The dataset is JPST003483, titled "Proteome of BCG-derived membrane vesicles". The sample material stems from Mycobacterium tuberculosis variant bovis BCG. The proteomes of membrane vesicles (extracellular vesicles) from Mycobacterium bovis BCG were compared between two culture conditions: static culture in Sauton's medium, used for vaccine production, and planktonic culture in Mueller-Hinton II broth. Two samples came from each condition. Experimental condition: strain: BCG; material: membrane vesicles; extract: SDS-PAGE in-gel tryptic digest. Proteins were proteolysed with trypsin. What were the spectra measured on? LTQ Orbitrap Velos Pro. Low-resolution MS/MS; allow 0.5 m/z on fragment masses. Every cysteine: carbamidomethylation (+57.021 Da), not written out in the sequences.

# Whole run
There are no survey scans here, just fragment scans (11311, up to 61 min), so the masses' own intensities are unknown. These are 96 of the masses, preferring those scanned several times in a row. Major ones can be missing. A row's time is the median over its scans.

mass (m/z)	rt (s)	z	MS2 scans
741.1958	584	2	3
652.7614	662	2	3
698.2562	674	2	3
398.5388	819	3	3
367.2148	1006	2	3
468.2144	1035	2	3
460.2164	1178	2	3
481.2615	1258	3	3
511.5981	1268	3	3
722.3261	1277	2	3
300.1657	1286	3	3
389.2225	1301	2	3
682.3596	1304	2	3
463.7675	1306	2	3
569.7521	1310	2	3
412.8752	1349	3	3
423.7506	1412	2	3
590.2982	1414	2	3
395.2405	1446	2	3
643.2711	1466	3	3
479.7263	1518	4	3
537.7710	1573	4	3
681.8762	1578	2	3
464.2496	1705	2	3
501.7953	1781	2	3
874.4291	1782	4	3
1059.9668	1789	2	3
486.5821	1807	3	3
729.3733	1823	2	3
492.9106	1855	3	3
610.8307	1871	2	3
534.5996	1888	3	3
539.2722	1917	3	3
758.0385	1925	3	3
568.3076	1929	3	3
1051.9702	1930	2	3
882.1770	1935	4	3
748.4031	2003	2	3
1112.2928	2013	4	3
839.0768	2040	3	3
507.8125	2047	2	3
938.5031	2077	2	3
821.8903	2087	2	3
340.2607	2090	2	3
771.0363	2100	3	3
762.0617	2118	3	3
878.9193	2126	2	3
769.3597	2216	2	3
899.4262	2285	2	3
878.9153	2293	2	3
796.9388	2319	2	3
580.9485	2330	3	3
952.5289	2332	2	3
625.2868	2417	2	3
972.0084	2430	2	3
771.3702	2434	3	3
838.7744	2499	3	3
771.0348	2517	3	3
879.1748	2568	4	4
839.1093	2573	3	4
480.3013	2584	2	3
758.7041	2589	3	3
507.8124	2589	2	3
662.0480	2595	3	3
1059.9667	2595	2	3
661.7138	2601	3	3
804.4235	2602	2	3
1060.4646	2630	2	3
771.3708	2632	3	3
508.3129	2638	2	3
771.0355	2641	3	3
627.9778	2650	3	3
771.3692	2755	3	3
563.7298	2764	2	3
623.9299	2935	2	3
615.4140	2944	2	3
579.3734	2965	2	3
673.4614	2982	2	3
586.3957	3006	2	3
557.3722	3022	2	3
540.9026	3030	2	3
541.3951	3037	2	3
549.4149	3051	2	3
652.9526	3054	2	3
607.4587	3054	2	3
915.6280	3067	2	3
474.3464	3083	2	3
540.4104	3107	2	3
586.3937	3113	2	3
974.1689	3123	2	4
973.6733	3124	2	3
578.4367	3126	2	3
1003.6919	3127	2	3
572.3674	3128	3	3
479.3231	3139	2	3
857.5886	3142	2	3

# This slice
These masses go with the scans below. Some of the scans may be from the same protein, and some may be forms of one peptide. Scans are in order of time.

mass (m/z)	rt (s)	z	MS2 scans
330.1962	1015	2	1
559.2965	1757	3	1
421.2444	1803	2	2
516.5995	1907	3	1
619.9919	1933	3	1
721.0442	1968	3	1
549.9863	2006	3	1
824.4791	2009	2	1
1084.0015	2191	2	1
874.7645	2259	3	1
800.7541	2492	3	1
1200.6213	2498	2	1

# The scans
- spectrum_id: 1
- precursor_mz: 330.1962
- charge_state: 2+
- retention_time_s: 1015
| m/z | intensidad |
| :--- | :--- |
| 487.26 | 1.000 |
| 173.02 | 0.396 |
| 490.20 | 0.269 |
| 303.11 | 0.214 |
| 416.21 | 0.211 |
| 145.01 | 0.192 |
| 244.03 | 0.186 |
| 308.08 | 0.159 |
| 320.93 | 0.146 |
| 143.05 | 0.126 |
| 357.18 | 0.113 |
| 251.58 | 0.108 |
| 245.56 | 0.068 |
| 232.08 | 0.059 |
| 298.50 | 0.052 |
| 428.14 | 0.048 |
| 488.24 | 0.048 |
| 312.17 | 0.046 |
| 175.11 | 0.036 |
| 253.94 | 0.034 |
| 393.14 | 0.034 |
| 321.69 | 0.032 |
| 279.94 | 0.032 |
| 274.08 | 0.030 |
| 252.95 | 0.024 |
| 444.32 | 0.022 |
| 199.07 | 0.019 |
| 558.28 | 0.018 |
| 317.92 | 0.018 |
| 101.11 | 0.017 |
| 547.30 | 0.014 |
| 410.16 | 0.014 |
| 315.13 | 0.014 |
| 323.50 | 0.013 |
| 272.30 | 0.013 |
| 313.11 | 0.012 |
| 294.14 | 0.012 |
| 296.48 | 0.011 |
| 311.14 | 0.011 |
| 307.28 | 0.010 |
Peak labels: {"y1 +R": 175.11, "y2 +G": 232.08, "y3 +A": 303.11, "y4 +L": 416.21, "y5 +A": 487.26, "b2 +TA": 173.02, "b3 +A": 244.03, "b4 +L": 357.18, "b5 +A": 428.14, "a2": 145.01, "precursor-18^2+": 320.93, "y5 iso1": 488.24}
Call: TAALAGR (0.95)

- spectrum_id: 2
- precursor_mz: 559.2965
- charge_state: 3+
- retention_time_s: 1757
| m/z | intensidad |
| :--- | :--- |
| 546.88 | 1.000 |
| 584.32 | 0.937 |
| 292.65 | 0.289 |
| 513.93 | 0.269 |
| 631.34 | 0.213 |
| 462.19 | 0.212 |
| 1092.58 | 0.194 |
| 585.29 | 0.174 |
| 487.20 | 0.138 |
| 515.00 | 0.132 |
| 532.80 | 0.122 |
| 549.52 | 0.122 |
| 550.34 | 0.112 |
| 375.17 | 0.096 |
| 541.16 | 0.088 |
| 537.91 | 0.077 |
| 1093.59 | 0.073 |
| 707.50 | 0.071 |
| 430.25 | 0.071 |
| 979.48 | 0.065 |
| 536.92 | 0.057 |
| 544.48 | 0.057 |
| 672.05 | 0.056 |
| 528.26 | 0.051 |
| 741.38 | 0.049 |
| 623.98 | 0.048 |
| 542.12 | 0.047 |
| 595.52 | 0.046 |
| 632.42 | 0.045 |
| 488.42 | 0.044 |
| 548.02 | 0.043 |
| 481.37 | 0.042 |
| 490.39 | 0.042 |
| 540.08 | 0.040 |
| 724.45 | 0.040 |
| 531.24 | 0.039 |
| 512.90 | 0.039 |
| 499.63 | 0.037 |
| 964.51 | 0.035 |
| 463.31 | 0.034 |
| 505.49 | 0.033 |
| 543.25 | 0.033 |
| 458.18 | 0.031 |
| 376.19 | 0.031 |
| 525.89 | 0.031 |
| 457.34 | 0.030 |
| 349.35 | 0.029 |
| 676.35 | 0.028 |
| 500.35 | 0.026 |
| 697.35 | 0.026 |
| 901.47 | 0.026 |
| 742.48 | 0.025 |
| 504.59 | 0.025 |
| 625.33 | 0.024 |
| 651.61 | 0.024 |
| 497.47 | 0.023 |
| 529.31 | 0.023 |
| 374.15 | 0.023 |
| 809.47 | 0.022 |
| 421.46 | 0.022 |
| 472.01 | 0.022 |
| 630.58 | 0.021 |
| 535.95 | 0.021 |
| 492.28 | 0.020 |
Peak labels: {"y4": 430.25, "y5 +G": 487.20, "y6 +P": 584.32, "y6^2+": 292.65, "y7 +L": 697.35, "b9": 979.48, "b9^2+": 490.39, "b10 +L": 1092.58, "b10^2+": 546.88, "b12^2+ +PG": 623.98, "b4 or b8^2+": 462.19, "y6 iso1": 585.29, "b10 iso1": 1093.59}
Call: KVYAPFESGLPGPTGR (0.99)

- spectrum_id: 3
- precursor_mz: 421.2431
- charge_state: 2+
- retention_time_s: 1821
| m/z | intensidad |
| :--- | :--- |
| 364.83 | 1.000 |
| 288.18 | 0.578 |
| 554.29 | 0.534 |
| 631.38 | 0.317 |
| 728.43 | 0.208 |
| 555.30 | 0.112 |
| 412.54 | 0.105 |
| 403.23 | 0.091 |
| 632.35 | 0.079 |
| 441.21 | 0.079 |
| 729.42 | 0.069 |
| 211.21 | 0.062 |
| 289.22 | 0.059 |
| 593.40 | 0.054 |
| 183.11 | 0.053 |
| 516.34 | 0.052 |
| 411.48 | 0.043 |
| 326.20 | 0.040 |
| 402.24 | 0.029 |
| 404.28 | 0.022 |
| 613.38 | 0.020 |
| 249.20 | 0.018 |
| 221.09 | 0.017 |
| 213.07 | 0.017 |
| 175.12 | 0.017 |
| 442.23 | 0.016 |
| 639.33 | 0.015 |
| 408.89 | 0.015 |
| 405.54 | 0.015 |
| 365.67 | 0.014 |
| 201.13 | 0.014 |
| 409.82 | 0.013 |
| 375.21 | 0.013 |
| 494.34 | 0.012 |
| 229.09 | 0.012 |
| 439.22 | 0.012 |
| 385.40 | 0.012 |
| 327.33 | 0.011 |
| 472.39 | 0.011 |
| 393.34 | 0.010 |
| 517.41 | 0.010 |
Peak labels: {"y2 +LR": 288.18, "y3 +D": 403.23, "y4 +L": 516.34, "y5 +D": 631.38, "y6 +P": 728.43, "y6^2+": 364.83, "b2 +LP": 211.21, "b3 +D": 326.20, "b5 +LD": 554.29, "y5-18": 613.38, "a2": 183.11, "precursor-18^2+": 412.54, "y3 iso1": 404.28, "y4 iso1": 517.41, "b5 iso1": 555.30, "y5 iso1": 632.35, "y6 iso1": 729.42}
Call: LPDLDLR (0.99)

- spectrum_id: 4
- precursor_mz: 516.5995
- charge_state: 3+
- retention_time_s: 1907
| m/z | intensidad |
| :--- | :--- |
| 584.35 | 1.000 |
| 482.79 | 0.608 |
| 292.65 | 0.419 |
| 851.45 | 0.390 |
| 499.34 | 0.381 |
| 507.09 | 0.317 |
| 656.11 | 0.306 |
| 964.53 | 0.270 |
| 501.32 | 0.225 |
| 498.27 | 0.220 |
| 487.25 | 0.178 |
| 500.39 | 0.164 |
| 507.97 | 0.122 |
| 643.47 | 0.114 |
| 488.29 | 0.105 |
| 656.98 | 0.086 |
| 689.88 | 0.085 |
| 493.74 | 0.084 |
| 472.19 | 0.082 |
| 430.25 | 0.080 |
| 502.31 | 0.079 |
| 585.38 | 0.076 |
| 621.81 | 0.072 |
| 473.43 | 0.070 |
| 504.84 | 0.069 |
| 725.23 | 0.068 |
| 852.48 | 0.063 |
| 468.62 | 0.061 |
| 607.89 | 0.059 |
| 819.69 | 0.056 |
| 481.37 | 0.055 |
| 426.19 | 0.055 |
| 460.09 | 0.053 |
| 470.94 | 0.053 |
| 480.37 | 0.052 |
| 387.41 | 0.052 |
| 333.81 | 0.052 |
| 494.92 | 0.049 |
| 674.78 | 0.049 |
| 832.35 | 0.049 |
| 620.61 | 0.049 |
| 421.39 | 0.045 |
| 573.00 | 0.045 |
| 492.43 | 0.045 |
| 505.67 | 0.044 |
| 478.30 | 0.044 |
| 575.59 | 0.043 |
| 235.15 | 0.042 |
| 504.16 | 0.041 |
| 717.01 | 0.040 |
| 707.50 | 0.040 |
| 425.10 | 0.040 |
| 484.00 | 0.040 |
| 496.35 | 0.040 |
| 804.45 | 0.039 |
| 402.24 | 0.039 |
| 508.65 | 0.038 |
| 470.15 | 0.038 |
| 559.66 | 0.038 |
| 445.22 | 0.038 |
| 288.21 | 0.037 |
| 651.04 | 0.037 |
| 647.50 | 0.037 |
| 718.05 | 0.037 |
Against scan 2, the neutral mass is about 128.09 Da lighter. Shared peaks include scan 2's y4, y5, y6 and y6^2+. Moved by the same mass, divided by the ion's charge: that scan's b9 to 851.45 (b8 here), b9^2+ to 426.19 (b8^2+ here), b10 to 964.53 (b9 here), b10^2+ to 482.79 (b9^2+ here).
Peak labels: {"y4": 430.25, "y5 +G": 487.25, "y6 +P": 584.35, "y6^2+": 292.65, "y9^2+ +SGL": 421.39, "y12^2+ +PFE": 607.89, "y13^2+ +A": 643.47, "b6": 707.50, "b8 +SG": 851.45, "b8^2+": 426.19, "b9 +L": 964.53, "b9^2+": 482.79, "a2": 235.15, "y6 iso1": 585.38, "b8 iso1": 852.48}
Call: VYAPFESGLPGPTGR (0.99)

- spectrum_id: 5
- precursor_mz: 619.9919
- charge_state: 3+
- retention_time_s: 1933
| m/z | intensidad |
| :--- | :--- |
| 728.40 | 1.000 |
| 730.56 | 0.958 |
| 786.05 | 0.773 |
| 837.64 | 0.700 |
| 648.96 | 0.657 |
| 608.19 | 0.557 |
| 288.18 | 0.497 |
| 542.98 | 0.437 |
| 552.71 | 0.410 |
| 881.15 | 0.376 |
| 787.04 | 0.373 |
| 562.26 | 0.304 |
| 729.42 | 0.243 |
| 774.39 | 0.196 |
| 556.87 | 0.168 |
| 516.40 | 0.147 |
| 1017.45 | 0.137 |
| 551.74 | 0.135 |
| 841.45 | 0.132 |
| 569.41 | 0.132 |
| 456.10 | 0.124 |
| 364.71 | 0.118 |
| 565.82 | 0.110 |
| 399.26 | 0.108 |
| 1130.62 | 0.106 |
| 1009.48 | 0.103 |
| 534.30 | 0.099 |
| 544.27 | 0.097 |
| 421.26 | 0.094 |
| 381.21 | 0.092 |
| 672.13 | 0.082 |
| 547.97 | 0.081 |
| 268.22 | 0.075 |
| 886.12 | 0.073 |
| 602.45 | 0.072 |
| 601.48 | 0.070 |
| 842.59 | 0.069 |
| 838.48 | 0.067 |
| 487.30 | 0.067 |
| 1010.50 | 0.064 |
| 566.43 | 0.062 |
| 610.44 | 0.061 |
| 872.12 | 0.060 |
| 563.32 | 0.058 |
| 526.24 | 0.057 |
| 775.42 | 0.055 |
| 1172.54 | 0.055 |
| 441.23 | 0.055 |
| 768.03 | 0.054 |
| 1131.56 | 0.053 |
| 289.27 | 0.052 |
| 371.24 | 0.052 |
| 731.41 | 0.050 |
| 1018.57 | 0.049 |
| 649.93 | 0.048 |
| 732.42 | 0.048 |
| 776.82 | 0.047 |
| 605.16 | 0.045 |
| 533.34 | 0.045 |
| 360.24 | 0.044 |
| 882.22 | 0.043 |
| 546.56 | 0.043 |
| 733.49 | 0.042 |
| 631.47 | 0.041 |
Compared with scan 3, the neutral mass is about 1016.48 Da heavier. Recurring here: scan 3's y2, y4, y6 and y6^2+.
Peak labels: {"y2 +LR": 288.18, "y4 +LD": 516.40, "y6 +PD": 728.40, "y6^2+": 364.71, "y7 +L": 841.45, "y7^2+": 421.26, "y9^2+ +DK": 542.98, "y11^2+ +PD": 648.96, "y12^2+ +Y": 730.56, "y14^2+ +TI": 837.64, "y15^2+ +S": 881.15, "b4": 399.26, "b5 +Y": 562.26, "b7 +PD": 774.39, "b9 +DK": 1017.45, "b10 +L": 1130.62, "b10^2+": 565.82, "b12^2+ +PD": 672.13, "b14^2+ +LD": 786.05, "b3-18": 268.22, "b4-18": 381.21, "b5-18": 544.27, "b10-18^2+": 556.87, "a4": 371.24, "b5 iso1": 563.32, "y6 iso1": 729.42, "b7 iso1": 775.42, "b9 iso1": 1018.57, "b10 iso1": 1131.56}
Call: PSTIYPDDKLPDLDLR (0.99)

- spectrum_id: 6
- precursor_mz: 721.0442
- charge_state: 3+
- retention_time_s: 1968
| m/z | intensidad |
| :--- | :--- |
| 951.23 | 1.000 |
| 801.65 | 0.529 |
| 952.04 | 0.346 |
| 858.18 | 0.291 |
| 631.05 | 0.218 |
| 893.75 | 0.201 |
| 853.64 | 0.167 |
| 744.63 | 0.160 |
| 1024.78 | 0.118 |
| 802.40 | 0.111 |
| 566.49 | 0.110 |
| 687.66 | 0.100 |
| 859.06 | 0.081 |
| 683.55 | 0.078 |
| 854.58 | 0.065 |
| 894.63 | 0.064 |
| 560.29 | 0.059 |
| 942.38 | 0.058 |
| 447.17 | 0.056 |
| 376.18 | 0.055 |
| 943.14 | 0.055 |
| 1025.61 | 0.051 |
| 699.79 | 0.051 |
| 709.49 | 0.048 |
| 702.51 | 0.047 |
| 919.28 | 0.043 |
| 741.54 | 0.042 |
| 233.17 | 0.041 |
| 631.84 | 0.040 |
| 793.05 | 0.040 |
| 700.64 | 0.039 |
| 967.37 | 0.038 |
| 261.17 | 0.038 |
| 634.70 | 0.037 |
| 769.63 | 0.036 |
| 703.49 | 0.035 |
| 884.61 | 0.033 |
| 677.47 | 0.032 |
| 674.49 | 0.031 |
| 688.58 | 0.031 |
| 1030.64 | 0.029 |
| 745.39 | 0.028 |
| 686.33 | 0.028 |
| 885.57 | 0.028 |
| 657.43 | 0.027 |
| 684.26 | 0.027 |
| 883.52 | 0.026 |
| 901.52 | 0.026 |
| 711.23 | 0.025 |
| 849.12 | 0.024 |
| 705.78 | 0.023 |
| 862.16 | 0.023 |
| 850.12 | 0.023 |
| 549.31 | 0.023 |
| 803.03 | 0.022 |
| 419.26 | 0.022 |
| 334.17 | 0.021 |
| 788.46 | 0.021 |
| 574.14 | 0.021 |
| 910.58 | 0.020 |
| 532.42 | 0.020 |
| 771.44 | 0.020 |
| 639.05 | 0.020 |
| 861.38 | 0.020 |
Peak labels: {"y7": 741.54, "y10^2+ +SM[Oxidation]R": 566.49, "y11^2+ +E": 631.05, "y12^2+ +I": 687.66, "y13^2+ +N": 744.63, "y14^2+ +N": 801.65, "y15^2+ +L": 858.18, "y16^2+ +A": 893.75, "y17^2+ +D": 951.23, "y18^2+ +F": 1024.78, "b2 +IF": 261.17, "b3 +D": 376.18, "b4 +A": 447.17, "b5 +L": 560.29, "b7 +NN": 788.46, "b8 +I": 901.52, "b9 +E": 1030.64, "a2": 233.17}
Call: IFDALNNIESM[Oxidation]RPAIDAVR (0.99)

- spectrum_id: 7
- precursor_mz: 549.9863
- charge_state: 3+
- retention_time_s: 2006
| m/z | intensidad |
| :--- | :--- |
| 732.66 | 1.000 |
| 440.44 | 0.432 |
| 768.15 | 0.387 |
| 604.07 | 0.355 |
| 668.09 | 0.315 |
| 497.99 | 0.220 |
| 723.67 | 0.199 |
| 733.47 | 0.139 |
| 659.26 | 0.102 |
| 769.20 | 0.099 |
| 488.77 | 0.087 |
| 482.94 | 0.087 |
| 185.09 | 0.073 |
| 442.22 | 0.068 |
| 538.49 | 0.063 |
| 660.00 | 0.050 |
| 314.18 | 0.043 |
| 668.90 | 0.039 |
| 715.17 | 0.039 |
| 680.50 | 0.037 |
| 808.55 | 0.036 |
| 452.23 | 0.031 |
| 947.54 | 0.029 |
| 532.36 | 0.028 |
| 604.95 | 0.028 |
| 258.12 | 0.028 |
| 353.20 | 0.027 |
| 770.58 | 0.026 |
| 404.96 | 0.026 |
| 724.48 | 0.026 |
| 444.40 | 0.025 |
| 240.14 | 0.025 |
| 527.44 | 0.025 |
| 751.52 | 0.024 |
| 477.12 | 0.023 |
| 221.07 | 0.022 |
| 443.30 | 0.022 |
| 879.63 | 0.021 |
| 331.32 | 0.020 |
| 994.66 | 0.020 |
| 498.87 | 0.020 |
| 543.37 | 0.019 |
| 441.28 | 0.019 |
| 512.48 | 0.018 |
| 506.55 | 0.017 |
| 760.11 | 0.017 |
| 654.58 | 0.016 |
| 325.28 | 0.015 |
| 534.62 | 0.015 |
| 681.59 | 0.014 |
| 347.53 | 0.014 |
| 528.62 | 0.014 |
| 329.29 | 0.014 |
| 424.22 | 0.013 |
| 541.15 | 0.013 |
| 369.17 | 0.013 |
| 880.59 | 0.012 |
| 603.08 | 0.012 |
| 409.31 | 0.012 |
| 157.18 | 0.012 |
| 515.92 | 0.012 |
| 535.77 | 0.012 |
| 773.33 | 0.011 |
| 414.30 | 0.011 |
Peak labels: {"y3 +AIK": 331.32, "y4 +L": 444.40, "y6 +HV": 680.50, "y8 +GA": 808.55, "y8^2+": 404.96, "y9 +A": 879.63, "y9^2+": 440.44, "y10 +D": 994.66, "y10^2+": 497.99, "y12^2+ +IV": 604.07, "y13^2+ +Q": 668.09, "y14^2+ +E": 732.66, "y15^2+ +A": 768.15, "b2 +LA": 185.09, "b4 +EQ": 442.22, "b13^2+": 659.26, "y14-18^2+": 723.67, "y14-18^3+ or y14-17^3+": 482.94, "y10-18^2+ or y14^3+": 488.77, "b4 iso1": 443.30, "y6 iso1": 681.59, "y9 iso1": 880.59}
Call: LAEQIVDAGAHVLAIK (0.99)

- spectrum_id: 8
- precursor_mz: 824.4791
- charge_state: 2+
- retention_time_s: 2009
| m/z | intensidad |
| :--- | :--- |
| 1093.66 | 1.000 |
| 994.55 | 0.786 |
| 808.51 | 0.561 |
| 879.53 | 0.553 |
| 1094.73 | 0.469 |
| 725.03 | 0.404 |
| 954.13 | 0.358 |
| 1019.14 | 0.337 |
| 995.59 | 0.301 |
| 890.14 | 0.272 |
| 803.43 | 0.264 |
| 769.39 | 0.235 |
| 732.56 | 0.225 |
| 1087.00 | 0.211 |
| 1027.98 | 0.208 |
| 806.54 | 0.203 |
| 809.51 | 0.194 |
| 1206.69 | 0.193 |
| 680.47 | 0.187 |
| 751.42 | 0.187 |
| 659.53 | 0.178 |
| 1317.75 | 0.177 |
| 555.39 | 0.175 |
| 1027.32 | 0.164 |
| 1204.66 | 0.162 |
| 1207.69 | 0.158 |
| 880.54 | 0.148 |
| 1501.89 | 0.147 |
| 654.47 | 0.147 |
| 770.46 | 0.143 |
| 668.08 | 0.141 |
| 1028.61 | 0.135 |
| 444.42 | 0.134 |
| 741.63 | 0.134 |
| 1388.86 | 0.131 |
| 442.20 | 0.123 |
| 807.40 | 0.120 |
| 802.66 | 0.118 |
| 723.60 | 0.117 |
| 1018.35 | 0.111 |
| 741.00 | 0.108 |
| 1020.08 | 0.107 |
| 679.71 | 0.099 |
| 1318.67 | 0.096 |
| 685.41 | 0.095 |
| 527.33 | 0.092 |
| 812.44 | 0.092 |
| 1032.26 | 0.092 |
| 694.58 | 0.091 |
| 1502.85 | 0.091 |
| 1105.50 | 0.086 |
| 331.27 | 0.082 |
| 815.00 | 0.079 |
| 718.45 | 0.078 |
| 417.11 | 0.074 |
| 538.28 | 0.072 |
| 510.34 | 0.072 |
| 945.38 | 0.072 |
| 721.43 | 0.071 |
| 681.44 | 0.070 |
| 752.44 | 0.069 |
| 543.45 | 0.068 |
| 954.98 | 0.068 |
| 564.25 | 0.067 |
Same neutral mass as scan 7, at another charge and at about the same time. Shared peaks include scan 7's y3, y4, y6, y8, y9, y10, y13^2+ and y14^2+.
Peak labels: {"y3 +AIK": 331.27, "y4 +L": 444.42, "y5 +V": 543.45, "y6 +H": 680.47, "y8 +GA": 808.51, "y9 +A": 879.53, "y10 +D": 994.55, "y11 +V": 1093.66, "y12 +I": 1206.69, "y13^2+ +Q": 668.08, "y14^2+ +E": 732.56, "b4": 442.20, "b5 +I": 555.39, "b6 +V": 654.47, "b7 +D": 769.39, "b11": 1105.50, "b12 +V": 1204.66, "b13 +L": 1317.75, "b14 +A": 1388.86, "b15 +I": 1501.89, "y14-18^2+": 723.60, "b5-17": 538.28, "a5": 527.33, "a8": 812.44, "b7-18 or y7": 751.42, "y6 iso1": 681.44, "b7 iso1": 770.46, "y8 iso1": 809.51, "y9 iso1": 880.54, "y10 iso1": 995.59, "y11 iso1": 1094.73, "y12 iso1": 1207.69, "b13 iso1": 1318.67, "b15 iso1": 1502.85}
Call: LAEQIVDAGAHVLAIK (0.99)

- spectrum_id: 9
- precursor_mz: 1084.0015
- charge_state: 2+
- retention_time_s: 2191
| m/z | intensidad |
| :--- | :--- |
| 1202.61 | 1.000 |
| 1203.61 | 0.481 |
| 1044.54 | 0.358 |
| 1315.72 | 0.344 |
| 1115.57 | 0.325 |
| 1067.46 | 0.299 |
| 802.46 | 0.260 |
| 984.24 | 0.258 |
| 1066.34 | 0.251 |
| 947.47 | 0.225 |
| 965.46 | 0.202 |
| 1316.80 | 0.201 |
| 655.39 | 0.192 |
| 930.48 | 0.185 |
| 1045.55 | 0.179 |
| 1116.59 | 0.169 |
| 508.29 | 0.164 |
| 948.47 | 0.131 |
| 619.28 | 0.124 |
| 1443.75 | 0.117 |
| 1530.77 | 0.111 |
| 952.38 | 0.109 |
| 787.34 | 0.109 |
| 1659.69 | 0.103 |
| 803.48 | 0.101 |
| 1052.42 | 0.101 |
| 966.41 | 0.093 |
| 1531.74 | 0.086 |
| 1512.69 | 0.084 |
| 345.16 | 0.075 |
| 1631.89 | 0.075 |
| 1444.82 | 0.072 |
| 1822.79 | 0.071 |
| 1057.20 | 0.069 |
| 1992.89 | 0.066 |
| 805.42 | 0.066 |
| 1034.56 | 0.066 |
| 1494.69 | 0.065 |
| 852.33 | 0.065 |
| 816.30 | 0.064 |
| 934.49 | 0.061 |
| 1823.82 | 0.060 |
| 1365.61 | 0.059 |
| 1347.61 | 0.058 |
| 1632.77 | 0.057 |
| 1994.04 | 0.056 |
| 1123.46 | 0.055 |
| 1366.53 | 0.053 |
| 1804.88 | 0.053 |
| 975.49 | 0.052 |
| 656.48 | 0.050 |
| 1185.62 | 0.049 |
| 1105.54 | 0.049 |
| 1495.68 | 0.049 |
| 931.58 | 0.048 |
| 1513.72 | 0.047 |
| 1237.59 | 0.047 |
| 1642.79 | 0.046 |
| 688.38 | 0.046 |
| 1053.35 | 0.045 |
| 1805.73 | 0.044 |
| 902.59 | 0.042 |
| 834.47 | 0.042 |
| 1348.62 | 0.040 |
Peak labels: {"y3 +GLR": 345.16, "y4 +Y": 508.29, "y5 +F": 655.39, "y6 +F": 802.46, "y7 +Q": 930.48, "y8 +N": 1044.54, "y9 +A": 1115.57, "y10 +S": 1202.61, "y11 +L": 1315.72, "y12 +Q": 1443.75, "y13 +S": 1530.77, "y14 +T": 1631.89, "y16^2+ +GD": 902.59, "y17^2+ +Y": 984.24, "b8": 852.33, "b9 +L": 965.46, "b10 +S": 1052.42, "b11 +A": 1123.46, "b12 +N": 1237.59, "b13 +Q": 1365.61, "b14 +F": 1512.69, "b15 +F": 1659.69, "b16 +Y": 1822.79, "b18 +GL": 1992.89, "y10-17": 1185.62, "b6-18": 619.28, "b8-18": 834.47, "b9-18": 947.47, "b10-18": 1034.56, "b11-18": 1105.54, "b13-18": 1347.61, "b14-18": 1494.69, "b15-17": 1642.79, "b16-18": 1804.88, "y5 iso1": 656.48, "y6 iso1": 803.48, "y7 iso1": 931.58, "b9-18 iso1": 948.47, "b9 iso1": 966.41, "y8 iso1": 1045.55, "b10 iso1": 1053.35, "y9 iso1": 1116.59, "y10 iso1": 1203.61, "y11 iso1": 1316.80, "b13 iso1": 1366.53, "y12 iso1": 1444.82, "y13 iso1": 1531.74, "y14 iso1": 1632.77, "b16 iso1": 1823.82, "b18 iso1": 1994.04}
Call: EAYGDTSQLSANQFFYGLR (0.99)

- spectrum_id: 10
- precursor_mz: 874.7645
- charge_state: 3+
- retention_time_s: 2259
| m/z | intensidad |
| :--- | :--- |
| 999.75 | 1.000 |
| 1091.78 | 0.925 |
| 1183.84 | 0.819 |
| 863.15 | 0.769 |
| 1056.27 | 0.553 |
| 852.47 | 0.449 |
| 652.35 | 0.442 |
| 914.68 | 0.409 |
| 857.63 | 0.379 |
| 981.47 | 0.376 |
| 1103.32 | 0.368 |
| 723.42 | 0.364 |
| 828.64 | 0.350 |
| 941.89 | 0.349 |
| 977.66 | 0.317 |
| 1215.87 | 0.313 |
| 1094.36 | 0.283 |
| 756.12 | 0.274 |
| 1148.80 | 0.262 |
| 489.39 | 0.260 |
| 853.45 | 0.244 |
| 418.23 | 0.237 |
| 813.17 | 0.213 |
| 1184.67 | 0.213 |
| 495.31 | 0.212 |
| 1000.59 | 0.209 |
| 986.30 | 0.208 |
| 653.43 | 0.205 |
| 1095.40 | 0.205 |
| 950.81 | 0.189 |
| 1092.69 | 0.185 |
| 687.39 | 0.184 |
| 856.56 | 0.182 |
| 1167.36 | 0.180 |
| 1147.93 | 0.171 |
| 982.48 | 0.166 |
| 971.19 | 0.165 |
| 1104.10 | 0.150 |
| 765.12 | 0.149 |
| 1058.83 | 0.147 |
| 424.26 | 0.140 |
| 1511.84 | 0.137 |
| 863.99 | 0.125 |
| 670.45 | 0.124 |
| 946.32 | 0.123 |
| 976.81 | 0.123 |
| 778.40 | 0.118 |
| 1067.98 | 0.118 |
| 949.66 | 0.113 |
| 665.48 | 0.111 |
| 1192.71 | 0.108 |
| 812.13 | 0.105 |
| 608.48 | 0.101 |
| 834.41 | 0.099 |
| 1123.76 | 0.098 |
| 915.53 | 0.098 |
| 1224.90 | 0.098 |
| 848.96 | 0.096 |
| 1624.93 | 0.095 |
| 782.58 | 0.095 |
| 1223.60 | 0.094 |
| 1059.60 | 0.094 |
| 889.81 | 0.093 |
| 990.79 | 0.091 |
Peak labels: {"y4": 418.23, "y5 +A": 489.39, "y6 +Y": 652.35, "y7 +A": 723.42, "y8 +E": 852.47, "y9 +E": 981.47, "y11 +EI": 1223.60, "y14^2+ +RFE": 828.64, "y16^2+ +GD": 914.68, "y17^2+ +L": 971.19, "y18^2+ +G": 999.75, "y19^2+ +L": 1056.27, "y20^2+ +A": 1091.78, "y22^2+ +AI": 1183.84, "b11": 1123.76, "b14^2+ +FEE": 765.12, "b17^2+ +IEE": 950.81, "b18^2+ +A": 986.30, "b19^2+ +Y": 1067.98, "b20^2+ +A": 1103.32, "b22^2+ +GA": 1167.36, "b23^2+ +D": 1224.90, "y8-18": 834.41, "b4-17": 424.26, "b5-17": 495.31, "b6-17": 608.48, "b7-17": 665.48, "b14-17": 1511.84, "b14-18^2+": 756.12, "b23-18^2+": 1215.87, "y6 iso1": 653.43, "y8 iso1": 853.45, "y9 iso1": 982.48}
Call: QQAIALGLGDRFEEIEEAYAGADR (0.99)

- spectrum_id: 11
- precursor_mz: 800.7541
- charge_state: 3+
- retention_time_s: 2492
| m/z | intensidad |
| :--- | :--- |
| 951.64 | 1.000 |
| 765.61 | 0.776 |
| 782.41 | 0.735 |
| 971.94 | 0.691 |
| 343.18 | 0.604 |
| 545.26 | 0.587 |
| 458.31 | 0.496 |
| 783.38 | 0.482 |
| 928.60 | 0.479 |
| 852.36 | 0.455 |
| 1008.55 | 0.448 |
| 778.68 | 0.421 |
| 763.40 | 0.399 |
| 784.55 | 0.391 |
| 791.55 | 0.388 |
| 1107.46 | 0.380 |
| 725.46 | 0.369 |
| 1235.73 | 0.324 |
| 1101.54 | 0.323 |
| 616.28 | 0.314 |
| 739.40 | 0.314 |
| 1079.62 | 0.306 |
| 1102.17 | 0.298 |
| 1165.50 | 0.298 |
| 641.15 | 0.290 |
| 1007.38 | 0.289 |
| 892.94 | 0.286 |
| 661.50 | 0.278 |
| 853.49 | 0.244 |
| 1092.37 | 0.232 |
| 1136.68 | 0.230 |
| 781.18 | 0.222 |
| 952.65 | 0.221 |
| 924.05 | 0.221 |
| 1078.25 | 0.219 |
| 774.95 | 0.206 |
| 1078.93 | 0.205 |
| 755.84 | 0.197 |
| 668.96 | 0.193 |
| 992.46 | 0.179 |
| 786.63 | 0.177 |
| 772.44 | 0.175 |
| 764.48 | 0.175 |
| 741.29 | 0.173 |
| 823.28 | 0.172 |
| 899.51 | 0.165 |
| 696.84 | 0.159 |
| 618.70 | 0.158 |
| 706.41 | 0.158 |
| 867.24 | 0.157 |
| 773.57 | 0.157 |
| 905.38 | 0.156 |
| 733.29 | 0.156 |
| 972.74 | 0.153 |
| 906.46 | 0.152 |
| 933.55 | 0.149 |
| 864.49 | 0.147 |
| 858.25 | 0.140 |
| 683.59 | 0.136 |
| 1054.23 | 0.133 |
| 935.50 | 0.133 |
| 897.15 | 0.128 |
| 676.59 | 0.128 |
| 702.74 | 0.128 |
Peak labels: {"y3 +PAR": 343.18, "y4 +D": 458.31, "y5 +S": 545.26, "y6 +A": 616.28, "y7 +F": 763.40, "y9 +DE": 1007.38, "y11 +SA": 1165.50, "y13^2+ +GV": 661.50, "y14^2+ +A": 696.84, "y15^2+ +G": 725.46, "y16^2+ +V": 774.95, "y18^2+ +AL": 867.24, "y23^2+": 1101.54, "b8": 739.40, "b9 +L": 852.36, "b10 +V": 951.64, "b11 +G": 1008.55, "b12 +A": 1079.62, "b13 +G": 1136.68, "b14 +V": 1235.73, "b14^2+": 618.70, "b19^2+": 892.94, "b20^2+ +A": 928.60, "b21^2+ +S": 971.94, "b23^2+ +DP": 1078.25, "b10-18": 933.55, "y7 iso1": 764.48, "b9 iso1": 853.49, "b10 iso1": 952.65}
Call: VVGDLALALVGAGVSADEFASDPAR (0.99)

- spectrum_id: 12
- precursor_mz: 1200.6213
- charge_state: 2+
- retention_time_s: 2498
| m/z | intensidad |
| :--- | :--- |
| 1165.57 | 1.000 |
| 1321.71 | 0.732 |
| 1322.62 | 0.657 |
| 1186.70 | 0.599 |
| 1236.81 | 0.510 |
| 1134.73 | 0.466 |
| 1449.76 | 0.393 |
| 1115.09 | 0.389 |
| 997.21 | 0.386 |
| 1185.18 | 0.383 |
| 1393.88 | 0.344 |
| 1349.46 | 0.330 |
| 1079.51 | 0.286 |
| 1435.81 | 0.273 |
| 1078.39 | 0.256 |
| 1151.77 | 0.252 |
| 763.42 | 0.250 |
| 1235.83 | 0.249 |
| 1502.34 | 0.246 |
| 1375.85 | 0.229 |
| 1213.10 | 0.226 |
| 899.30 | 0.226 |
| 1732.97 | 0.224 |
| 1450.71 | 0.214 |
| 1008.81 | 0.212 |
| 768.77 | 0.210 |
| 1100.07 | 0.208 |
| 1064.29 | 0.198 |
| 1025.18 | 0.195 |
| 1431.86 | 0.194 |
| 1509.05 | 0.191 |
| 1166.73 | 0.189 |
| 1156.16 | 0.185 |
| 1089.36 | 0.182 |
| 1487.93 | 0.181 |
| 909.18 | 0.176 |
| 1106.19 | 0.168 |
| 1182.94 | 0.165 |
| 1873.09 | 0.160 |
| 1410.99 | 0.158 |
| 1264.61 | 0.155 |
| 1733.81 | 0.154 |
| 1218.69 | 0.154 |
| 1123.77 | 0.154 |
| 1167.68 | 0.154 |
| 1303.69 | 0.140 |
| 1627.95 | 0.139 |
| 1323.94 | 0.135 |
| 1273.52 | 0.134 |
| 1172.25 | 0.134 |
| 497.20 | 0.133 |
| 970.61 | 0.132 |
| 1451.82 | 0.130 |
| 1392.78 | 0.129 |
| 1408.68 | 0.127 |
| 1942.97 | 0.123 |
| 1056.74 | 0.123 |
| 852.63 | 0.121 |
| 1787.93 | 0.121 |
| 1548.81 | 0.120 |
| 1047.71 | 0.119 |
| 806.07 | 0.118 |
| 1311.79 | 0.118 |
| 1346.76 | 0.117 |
Same neutral mass as scan 11, at another charge and at about the same time. Recurring here: scan 11's b9, b11, b14, y7 and y11.
Peak labels: {"y7": 763.42, "y11": 1165.57, "y12 +V": 1264.61, "y13 +G": 1321.71, "y14 +A": 1392.78, "y15 +G": 1449.76, "y16 +V": 1548.81, "y18 +AL": 1732.97, "b9": 852.63, "b11 +VG": 1008.81, "b14 +AGV": 1235.83, "b16 +SA": 1393.88, "b21": 1942.97, "y13-18": 1303.69, "y22-18^2+": 1064.29, "b16-18": 1375.85, "y11 iso1": 1166.73, "y13 iso1": 1322.62, "y15 iso1": 1450.71, "y18 iso1": 1733.81}
Call: VVGDLALALVGAGVSADEFASDPAR (0.99)

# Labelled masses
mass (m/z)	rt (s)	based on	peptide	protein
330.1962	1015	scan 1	TAALAGR	cfiB
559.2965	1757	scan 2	KVYAPFESGLPGPTGR	cfiB
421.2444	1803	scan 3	LPDLDLR	cfiB
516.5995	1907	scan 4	VYAPFESGLPGPTGR	cfiB
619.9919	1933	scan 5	PSTIYPDDKLPDLDLR	cfiB
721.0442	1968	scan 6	IFDALNNIESM[Oxidation]RPAIDAVR	cfiB
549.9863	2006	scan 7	LAEQIVDAGAHVLAIK	cfiB
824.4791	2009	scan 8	LAEQIVDAGAHVLAIK	cfiB
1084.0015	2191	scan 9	EAYGDTSQLSANQFFYGLR	cfiB
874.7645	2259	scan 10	QQAIALGLGDRFEEIEEAYAGADR	cfiB
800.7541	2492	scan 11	VVGDLALALVGAGVSADEFASDPAR	cfiB
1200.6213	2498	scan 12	VVGDLALALVGAGVSADEFASDPAR	cfiB

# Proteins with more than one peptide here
- Scans 1, 2, 3, 4, 5, 6, 7, 8, 9, 10, 11 and 12: 10 peptides of Pyruvate carboxylase (cfiB, A0A045HFE3). These scans cover residues 480-495, 637-655, 688-703, 804-819, 835-858, 872-896, 924-930 and 975-993 of its 1127 residues.